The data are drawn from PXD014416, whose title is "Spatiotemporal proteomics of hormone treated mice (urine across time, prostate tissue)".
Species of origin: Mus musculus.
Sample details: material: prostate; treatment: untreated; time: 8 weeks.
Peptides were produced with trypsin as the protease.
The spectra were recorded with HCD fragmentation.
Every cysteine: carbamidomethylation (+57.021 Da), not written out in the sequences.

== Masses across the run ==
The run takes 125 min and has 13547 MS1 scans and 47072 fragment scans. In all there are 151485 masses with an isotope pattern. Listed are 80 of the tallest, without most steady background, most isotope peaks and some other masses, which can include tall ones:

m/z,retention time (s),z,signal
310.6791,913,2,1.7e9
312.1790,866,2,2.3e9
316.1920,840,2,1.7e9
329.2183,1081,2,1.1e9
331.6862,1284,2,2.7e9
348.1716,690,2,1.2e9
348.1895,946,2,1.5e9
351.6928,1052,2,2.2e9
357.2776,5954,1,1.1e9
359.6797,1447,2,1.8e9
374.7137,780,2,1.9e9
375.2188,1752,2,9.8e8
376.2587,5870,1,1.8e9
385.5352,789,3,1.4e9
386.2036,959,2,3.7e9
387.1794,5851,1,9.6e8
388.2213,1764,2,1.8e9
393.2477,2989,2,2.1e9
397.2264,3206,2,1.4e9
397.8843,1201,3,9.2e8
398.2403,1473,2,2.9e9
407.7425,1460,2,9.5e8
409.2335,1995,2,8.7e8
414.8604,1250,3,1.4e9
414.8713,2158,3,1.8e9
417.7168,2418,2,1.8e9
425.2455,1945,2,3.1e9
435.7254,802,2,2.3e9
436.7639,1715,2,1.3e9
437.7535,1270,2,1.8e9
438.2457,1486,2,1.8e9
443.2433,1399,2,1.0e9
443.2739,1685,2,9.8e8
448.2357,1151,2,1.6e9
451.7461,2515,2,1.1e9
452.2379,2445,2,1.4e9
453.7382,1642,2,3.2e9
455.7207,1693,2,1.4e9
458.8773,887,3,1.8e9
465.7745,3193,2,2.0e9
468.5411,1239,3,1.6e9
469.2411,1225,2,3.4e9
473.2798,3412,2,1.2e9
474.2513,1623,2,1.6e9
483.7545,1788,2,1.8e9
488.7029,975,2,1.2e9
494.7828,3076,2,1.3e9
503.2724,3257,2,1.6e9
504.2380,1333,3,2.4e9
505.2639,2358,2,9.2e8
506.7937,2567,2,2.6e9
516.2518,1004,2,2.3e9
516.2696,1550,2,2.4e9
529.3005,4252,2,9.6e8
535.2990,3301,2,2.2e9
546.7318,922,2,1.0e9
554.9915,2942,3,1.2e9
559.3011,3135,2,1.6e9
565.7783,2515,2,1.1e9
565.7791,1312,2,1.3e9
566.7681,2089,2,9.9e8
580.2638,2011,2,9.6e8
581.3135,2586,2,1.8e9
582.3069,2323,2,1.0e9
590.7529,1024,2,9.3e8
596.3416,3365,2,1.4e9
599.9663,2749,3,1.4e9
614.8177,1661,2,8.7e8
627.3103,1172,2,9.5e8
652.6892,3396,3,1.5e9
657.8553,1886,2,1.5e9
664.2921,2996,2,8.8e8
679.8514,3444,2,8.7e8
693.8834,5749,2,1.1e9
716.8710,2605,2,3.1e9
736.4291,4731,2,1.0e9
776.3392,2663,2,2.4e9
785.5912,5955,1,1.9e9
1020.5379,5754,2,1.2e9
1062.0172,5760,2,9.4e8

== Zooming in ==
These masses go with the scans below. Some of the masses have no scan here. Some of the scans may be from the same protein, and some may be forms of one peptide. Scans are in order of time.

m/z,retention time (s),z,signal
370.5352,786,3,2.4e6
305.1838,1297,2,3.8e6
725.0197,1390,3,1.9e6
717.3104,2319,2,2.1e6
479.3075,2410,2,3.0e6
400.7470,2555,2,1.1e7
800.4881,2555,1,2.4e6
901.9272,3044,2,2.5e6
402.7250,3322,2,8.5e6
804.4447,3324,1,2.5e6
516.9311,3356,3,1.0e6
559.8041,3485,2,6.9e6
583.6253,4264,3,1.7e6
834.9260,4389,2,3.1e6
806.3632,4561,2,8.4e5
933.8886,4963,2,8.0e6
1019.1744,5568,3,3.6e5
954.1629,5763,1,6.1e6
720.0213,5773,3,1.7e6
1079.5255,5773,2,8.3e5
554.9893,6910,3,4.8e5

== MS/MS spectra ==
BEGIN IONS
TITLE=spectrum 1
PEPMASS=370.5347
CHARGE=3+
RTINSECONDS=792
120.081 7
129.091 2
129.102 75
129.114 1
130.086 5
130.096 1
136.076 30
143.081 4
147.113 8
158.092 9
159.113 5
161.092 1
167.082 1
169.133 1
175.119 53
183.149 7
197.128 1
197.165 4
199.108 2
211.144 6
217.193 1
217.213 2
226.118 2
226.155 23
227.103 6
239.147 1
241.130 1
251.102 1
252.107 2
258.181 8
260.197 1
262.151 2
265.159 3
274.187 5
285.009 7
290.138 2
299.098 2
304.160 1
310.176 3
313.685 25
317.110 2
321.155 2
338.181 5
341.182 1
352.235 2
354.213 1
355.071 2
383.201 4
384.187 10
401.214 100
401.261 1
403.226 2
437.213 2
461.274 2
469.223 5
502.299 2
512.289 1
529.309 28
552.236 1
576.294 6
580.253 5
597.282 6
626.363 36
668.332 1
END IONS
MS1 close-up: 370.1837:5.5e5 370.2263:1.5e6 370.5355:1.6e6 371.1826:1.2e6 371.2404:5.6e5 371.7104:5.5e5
Leading candidate: EPKEPKEPR - more likely than not, 75%; alternatively EPKEPKPER - less likely, 10%; alternatively other - less likely, 15%
The peaks leave doubt about the order of one residue pair.
Assigned peaks, assuming the first: {"immonium R": 129.114, "y1-NH3": 158.092, "y1": 175.119, "a2": 199.108, "int. PK": 226.155, "b2": 227.103, "y4++": 265.159, "y5++": 313.685, "y3-H2O": 383.201, "y3-NH3": 384.187, "y3": 401.214, "y4": 529.309, "y5": 626.363}

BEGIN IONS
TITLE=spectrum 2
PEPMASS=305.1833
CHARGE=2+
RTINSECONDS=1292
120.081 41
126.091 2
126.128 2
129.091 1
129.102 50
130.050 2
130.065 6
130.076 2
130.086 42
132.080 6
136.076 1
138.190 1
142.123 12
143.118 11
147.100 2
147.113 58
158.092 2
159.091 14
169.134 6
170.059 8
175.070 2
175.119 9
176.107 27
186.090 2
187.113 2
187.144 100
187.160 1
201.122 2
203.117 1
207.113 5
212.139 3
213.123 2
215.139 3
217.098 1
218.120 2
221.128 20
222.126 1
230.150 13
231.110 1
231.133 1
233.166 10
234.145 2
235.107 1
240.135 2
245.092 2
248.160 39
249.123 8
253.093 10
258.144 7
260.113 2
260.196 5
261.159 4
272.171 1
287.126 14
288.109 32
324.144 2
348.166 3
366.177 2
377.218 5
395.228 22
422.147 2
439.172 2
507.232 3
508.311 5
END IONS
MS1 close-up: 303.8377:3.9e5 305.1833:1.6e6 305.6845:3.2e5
Leading candidate: not identified

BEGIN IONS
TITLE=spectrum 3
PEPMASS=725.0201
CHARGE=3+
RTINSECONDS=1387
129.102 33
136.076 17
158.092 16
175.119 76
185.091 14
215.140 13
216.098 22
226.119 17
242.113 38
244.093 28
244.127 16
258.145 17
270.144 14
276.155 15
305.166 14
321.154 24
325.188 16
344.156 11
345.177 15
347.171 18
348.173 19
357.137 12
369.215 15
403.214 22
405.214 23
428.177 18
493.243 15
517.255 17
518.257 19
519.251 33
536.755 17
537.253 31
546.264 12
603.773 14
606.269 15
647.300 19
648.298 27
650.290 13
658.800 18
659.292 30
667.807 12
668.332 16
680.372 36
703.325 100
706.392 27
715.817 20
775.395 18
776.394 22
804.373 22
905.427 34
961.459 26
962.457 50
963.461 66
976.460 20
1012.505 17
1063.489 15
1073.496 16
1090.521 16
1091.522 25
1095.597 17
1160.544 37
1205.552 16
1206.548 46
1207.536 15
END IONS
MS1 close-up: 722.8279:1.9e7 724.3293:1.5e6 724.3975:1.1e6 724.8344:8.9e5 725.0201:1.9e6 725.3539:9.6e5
Leading candidate: unknown

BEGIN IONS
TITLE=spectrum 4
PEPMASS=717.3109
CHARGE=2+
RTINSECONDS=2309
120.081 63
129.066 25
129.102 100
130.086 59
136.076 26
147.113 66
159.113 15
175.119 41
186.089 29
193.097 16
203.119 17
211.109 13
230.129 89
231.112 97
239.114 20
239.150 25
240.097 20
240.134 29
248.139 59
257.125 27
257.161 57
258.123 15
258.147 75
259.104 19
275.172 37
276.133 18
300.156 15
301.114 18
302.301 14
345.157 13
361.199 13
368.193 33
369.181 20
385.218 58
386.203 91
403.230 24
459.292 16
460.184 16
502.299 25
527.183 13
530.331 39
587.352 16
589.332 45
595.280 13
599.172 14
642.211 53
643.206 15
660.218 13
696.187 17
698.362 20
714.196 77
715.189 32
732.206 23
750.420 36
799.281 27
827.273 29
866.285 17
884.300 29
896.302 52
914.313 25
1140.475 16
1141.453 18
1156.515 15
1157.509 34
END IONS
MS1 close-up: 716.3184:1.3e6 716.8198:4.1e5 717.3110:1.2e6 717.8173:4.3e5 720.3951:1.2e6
Leading candidate: none found

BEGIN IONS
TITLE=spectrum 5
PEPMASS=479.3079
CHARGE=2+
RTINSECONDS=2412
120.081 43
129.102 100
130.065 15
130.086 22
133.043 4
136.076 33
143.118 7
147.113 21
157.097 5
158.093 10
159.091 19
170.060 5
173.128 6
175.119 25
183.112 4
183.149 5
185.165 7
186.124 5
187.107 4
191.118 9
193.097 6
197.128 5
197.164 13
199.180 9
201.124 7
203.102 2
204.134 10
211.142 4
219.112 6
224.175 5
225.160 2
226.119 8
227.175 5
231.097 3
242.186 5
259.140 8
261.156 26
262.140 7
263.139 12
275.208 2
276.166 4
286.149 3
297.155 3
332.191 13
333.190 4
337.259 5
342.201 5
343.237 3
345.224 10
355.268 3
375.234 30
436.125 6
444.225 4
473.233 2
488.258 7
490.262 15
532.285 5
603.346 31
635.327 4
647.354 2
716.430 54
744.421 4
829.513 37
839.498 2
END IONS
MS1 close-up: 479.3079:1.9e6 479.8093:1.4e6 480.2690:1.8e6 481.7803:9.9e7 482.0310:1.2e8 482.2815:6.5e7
Leading candidate: KLIIDVTR - almost certain, 99%
Assigned peaks: {"y1-NH3": 158.093, "y1": 175.119, "b2-H2O": 224.175, "b2-NH3": 225.160, "b2": 242.186, "y2-NH3": 259.140, "y2": 276.166, "b3-H2O": 337.259, "int. IID": 342.201, "b3": 355.268, "y3": 375.234, "y4-NH3": 473.233, "y4": 490.262, "y5": 603.346, "y6": 716.430, "y7": 829.513}

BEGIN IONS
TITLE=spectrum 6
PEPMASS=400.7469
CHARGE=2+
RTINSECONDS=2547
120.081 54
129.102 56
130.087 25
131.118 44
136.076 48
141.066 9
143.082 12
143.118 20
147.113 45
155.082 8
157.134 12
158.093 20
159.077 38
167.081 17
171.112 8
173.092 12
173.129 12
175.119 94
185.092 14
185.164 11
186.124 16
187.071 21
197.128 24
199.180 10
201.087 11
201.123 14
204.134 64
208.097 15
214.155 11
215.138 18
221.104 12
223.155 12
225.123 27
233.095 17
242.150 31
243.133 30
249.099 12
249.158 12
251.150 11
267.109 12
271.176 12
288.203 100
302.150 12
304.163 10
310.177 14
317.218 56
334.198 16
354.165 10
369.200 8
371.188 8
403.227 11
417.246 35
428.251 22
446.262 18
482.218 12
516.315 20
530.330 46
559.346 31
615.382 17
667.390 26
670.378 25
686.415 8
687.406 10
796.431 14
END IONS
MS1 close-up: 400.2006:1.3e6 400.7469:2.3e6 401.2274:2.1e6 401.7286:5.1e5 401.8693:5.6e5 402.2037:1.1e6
Leading candidate: LQIELGK - highly likely, 90%
Assigned peaks: {"y1-H2O": 129.102, "y1-NH3": 130.087, "y1": 147.113, "y2-H2O": 186.124, "y2": 204.134, "a2": 214.155, "b2-NH3": 225.123, "b2": 242.150, "y3": 317.218, "y4-H2O": 428.251, "y4": 446.262, "y5": 559.346, "y6-NH3": 670.378, "y6": 687.406}

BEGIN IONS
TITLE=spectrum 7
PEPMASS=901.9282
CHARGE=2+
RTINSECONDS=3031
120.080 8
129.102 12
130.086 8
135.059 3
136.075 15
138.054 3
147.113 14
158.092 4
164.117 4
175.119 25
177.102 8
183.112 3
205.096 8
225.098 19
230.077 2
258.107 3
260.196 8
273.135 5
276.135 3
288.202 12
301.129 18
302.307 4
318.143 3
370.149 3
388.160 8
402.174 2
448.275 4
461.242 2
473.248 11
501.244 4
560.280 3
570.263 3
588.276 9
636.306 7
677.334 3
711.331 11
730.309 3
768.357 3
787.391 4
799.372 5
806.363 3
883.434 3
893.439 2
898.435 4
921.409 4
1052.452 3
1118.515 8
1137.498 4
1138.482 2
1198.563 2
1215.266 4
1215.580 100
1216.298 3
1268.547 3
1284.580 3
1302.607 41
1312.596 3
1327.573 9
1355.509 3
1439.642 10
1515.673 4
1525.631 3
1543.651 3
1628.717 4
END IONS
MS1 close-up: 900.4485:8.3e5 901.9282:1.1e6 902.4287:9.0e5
Leading candidate: VTYHSPGYVYGQFER - almost certain, 99%
Assigned peaks: {"immonium F": 120.080, "immonium Y": 136.075, "y1-NH3": 158.092, "y1": 175.119, "b2-H2O": 183.112, "int. HS": 225.098, "int. YH-CO": 273.135, "int. QF": 276.135, "int. YH": 301.129, "int. PGY": 318.143, "int. YHS-H2O": 370.149, "int. YHS": 388.160, "int. TYH": 402.174, "a4": 473.248, "b4": 501.244, "a5": 560.280, "b5-H2O": 570.263, "b5": 588.276, "y5": 636.306, "y12-H2O++": 711.331, "y6": 799.372, "b14-NH3++": 806.363, "y7": 898.435, "y9": 1118.515, "y10-NH3": 1198.563, "y10": 1215.580, "y11-H2O": 1284.580, "y11": 1302.607, "y12": 1439.642, "b14": 1628.717}

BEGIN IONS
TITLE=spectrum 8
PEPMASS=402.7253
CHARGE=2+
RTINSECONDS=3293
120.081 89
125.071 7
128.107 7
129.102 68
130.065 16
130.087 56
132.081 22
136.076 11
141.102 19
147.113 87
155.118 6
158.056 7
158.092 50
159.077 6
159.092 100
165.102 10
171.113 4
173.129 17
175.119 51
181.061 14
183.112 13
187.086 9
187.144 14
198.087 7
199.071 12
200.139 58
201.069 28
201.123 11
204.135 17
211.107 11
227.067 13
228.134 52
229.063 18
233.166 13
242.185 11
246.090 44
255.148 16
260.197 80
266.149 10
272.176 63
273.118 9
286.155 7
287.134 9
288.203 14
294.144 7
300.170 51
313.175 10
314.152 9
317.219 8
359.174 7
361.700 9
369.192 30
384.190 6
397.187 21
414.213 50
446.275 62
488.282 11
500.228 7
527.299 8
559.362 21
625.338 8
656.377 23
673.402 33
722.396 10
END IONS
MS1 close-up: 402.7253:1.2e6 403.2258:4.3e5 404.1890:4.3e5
Leading candidate: MNIKNGK - highly likely, 90%
Assigned peaks: {"y1-H2O": 129.102, "y1-NH3": 130.087, "y1": 147.113, "y2": 204.135, "b2-NH3": 229.063, "b2": 246.090, "b3": 359.174, "y4": 446.275, "y5": 559.362, "y6-NH3": 656.377, "y6": 673.402}

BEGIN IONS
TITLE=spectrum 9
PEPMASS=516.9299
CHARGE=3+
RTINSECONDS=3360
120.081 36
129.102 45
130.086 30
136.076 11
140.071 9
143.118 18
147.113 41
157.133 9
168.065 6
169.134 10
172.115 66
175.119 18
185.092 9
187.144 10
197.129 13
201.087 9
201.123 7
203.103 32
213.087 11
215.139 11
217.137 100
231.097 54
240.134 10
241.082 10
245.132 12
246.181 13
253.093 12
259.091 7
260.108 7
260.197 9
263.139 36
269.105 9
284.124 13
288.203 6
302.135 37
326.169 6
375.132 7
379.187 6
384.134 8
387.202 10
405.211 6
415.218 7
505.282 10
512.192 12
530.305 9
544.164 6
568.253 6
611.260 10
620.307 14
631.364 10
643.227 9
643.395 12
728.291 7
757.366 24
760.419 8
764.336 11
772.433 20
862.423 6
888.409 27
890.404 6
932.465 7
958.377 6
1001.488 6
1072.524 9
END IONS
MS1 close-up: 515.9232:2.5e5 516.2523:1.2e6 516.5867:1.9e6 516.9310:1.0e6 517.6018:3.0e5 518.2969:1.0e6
Leading candidate: EKFPDATEEELLK - almost certain, 99%
Assigned peaks: {"immonium F": 120.081, "y1-H2O": 129.102, "y1-NH3": 130.086, "y1": 147.113, "y3++": 187.144, "b2-H2O": 240.134, "y2": 260.197, "b3-H2O": 387.202, "b3": 405.211, "y5": 631.364, "y6": 760.419}
Looks chimeric with: MLTEAIMHDCVVK [z=3] - b2 245.132, y2 246.181, y4 505.282, y5 620.307, y6 757.366, y7 888.409, y8 1001.488, y9 1072.524

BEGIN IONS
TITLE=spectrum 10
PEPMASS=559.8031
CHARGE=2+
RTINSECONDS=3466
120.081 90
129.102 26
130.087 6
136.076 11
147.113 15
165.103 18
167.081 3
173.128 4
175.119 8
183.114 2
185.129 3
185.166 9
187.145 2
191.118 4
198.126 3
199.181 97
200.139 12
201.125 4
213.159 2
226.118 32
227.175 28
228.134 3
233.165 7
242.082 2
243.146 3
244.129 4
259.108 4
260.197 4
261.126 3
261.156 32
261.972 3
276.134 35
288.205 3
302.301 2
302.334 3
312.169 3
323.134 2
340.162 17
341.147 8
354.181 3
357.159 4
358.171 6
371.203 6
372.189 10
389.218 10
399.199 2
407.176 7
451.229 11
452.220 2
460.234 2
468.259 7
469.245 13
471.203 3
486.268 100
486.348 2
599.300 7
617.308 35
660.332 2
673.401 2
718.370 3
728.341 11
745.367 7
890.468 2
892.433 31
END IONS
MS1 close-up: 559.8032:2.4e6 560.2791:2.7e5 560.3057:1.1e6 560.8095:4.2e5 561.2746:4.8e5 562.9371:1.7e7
Leading candidate: LIFQMPQNK - almost certain, 99%
Assigned peaks: {"immonium F": 120.081, "y1-H2O": 129.102, "y1-NH3": 130.087, "y1": 147.113, "int. PQ-CO": 198.126, "a2": 199.181, "int. PQ": 226.118, "b2": 227.175, "y2-H2O": 243.146, "y2-NH3": 244.129, "y2": 261.156, "int. FQ": 276.134, "int. PQN": 340.162, "int. QMP": 357.159, "y3-H2O": 371.203, "y3-NH3": 372.189, "y3": 389.218, "int. FQM": 407.176, "y4-H2O": 468.259, "y4-NH3": 469.245, "int. MPQN": 471.203, "y4": 486.268, "y5": 617.308, "y6-NH3": 728.341, "y6": 745.367, "y7": 892.433}

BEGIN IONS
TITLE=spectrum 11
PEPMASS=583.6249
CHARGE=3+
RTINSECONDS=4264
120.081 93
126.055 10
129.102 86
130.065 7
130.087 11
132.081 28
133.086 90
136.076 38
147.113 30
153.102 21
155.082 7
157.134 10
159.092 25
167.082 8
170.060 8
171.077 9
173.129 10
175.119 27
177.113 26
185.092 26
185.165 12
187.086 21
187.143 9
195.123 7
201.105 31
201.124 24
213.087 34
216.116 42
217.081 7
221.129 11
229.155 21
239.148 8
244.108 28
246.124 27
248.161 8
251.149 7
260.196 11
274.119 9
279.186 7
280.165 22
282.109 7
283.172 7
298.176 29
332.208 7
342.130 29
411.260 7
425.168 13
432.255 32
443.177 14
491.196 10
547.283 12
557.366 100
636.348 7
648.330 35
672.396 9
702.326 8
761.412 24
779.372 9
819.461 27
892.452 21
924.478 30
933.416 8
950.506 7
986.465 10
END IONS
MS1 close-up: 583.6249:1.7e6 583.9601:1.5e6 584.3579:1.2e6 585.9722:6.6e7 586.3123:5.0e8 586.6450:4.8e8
Leading candidate: MKPDETPMFDPSLLK - almost certain, 99%
Assigned peaks: {"immonium F": 120.081, "y1-H2O": 129.102, "y1-NH3": 130.087, "y1": 147.113, "y3++": 187.143, "y2": 260.196, "y5++": 279.186, "int. PSL-H2O": 280.165, "int. PSL": 298.176, "int. PDE": 342.130, "int. PSLL": 411.260, "int. PDET": 443.177, "int. PMFD": 491.196, "y5": 557.366, "y6": 672.396, "b6": 702.326, "y7": 819.461, "y8": 950.506}

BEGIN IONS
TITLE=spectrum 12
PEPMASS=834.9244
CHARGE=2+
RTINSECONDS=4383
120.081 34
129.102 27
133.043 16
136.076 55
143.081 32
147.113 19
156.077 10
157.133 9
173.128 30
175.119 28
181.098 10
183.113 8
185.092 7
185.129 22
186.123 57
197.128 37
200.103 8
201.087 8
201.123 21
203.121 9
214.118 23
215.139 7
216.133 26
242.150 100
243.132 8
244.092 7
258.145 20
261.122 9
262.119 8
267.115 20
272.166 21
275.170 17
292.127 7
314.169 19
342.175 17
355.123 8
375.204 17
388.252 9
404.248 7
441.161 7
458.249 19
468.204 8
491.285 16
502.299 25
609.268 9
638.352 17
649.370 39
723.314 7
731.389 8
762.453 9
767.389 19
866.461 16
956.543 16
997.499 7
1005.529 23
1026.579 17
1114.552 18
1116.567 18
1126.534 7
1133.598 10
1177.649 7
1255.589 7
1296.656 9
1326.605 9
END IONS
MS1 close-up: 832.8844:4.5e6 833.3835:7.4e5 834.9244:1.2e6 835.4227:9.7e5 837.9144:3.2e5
Leading candidate: AAVMYQNELFNLQK - almost certain, 99%
Assigned peaks: {"immonium F": 120.081, "y1-H2O": 129.102, "immonium Y": 136.076, "b2": 143.081, "y1": 147.113, "b3": 242.150, "y2-NH3": 258.145, "y2": 275.170, "int. LFN": 375.204, "y3": 388.252, "y4": 502.299, "y5": 649.370, "y6": 762.453, "y8": 1005.529, "y9-NH3": 1116.567, "y9": 1133.598, "y10": 1296.656}

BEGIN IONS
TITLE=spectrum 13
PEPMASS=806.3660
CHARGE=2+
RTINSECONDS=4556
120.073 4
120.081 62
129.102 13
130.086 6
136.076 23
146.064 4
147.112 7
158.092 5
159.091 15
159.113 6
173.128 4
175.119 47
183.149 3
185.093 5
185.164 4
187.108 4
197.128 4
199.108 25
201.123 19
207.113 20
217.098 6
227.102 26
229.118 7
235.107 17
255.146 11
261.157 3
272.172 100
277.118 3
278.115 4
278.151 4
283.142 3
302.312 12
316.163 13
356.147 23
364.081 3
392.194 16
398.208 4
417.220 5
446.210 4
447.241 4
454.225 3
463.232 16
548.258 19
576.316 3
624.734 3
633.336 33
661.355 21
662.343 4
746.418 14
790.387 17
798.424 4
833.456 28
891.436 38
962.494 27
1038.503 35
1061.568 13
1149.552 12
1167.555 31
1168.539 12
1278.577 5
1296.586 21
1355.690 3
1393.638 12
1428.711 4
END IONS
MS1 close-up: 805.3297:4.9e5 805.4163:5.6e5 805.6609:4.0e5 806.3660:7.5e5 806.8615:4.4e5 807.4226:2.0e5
Leading candidate: MSPEEFTEIMNQR - highly likely, 90%
Assigned peaks: {"immonium F": 120.081, "y1-NH3": 158.092, "y1": 175.119, "int. PEE": 356.147, "y3": 417.220, "y4": 548.258, "y6": 790.387, "y7": 891.436, "y8": 1038.503, "y9": 1167.555, "y10-H2O": 1278.577, "y10": 1296.586, "y11": 1393.638}

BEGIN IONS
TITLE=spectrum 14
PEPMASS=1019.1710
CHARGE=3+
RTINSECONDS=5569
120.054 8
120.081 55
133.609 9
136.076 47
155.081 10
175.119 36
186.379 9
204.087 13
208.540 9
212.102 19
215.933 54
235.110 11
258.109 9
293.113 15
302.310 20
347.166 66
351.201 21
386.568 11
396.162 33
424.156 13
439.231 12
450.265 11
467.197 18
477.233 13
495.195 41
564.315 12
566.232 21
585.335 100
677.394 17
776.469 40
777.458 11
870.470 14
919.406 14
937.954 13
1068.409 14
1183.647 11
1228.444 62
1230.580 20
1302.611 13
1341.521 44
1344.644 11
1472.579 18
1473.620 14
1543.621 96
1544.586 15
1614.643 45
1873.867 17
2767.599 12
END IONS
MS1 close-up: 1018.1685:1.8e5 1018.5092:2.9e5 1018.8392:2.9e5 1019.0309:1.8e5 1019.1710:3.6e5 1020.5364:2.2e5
Leading candidate: none found

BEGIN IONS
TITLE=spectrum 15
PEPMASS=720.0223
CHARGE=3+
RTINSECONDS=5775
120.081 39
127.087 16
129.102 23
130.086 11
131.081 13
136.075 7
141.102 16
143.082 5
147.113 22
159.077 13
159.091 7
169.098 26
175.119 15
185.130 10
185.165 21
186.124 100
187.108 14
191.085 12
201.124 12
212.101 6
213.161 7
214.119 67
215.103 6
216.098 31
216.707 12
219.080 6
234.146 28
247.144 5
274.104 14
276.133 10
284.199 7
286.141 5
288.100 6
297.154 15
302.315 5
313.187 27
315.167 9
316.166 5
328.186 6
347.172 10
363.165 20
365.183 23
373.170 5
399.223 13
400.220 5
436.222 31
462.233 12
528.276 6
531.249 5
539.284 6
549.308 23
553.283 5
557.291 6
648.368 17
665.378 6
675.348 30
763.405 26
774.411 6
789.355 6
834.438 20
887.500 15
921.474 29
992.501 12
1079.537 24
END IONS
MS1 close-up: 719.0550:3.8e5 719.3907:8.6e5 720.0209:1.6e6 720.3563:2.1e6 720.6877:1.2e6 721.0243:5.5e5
Leading candidate: NVVSQFVSSMSASADVLAMSK - almost certain, 99%
Assigned peaks: {"immonium F": 120.081, "y1-H2O": 129.102, "y1-NH3": 130.086, "int. SA-CO": 131.081, "y1": 147.113, "int. SA": 159.077, "int. VS-H2O": 169.098, "int. LA": 185.130, "int. VL-CO": 185.165, "a2": 186.124, "int. VS": 187.108, "int. SM-CO": 191.085, "int. VL": 213.161, "b2": 214.119, "int. DV": 215.103, "int. SQ": 216.098, "int. SM": 219.080, "y2": 234.146, "int. FV": 247.144, "int. SAD": 274.104, "int. QF": 276.133, "int. VLA": 284.199, "int. ADV": 286.141, "int. VSQ-H2O": 297.154, "b3": 313.187, "int. VSQ": 315.167, "int. LAM": 316.166, "int. DVL": 328.186, "y3-H2O": 347.172, "int. SQF": 363.165, "y3": 365.183, "int. SADV": 373.170, "int. ADVL": 399.223, "b4": 400.220, "y4": 436.222, "int. VSQF": 462.233, "b5": 528.276, "y5": 549.308, "y6": 648.368, "b6": 675.348, "y7": 763.405, "b7": 774.411, "y8": 834.438, "y9": 921.474, "y10": 992.501, "b10": 1079.537}

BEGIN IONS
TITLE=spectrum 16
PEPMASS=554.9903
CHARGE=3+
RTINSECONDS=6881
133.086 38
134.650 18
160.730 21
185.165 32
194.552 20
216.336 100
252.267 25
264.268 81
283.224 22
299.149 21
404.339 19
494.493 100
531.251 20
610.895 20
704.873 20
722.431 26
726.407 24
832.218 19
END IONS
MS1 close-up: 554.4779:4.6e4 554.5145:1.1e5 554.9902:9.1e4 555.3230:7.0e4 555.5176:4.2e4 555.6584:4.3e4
Leading candidate: unknown

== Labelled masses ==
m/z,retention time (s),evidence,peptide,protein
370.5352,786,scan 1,EPKEPKEPR (uncertain),"Chd6, if the peptide is right"
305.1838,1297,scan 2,unknown,-
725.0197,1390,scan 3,unknown,-
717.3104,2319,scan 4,unknown,-
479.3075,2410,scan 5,KLIIDVTR,Iqgap2
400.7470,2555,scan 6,LQIELGK,Lmnb2 (or a close relative)
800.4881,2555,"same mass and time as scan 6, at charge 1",LQIELGK,Lmnb2 (or a close relative)
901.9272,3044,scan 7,VTYHSPGYVYGQFER,MLV-related proviral Env polyprotein (P10404)
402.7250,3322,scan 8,MNIKNGK,Chd6
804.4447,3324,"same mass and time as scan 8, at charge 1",MNIKNGK,Chd6
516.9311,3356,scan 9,EKFPDATEEELLK,Iqgap2
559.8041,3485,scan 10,LIFQMPQNK,Iqgap2 (or a close relative)
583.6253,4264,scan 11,MKPDETPMFDPSLLK,Gnpnat1
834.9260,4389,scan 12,AAVMYQNELFNLQK,Iqgap2
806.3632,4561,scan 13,MSPEEFTEIMNQR,Hmgcs2
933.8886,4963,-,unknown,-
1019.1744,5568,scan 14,unknown,-
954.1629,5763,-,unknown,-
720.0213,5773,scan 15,NVVSQFVSSMSASADVLAMSK,Uqcrfs1
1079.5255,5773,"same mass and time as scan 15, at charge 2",NVVSQFVSSMSASADVLAMSK,Uqcrfs1
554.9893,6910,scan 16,unknown,-

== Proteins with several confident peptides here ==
- Scans 5, 9, 10 and 12: 4 peptides of Ras GTPase-activating-like protein IQGAP2 (Iqgap2, Q3UQ44). These scans cover residues 340-353, 902-910, 1086-1098 and 1305-1312 of its 1575 residues. 1 of the peptides could also come from a close relative.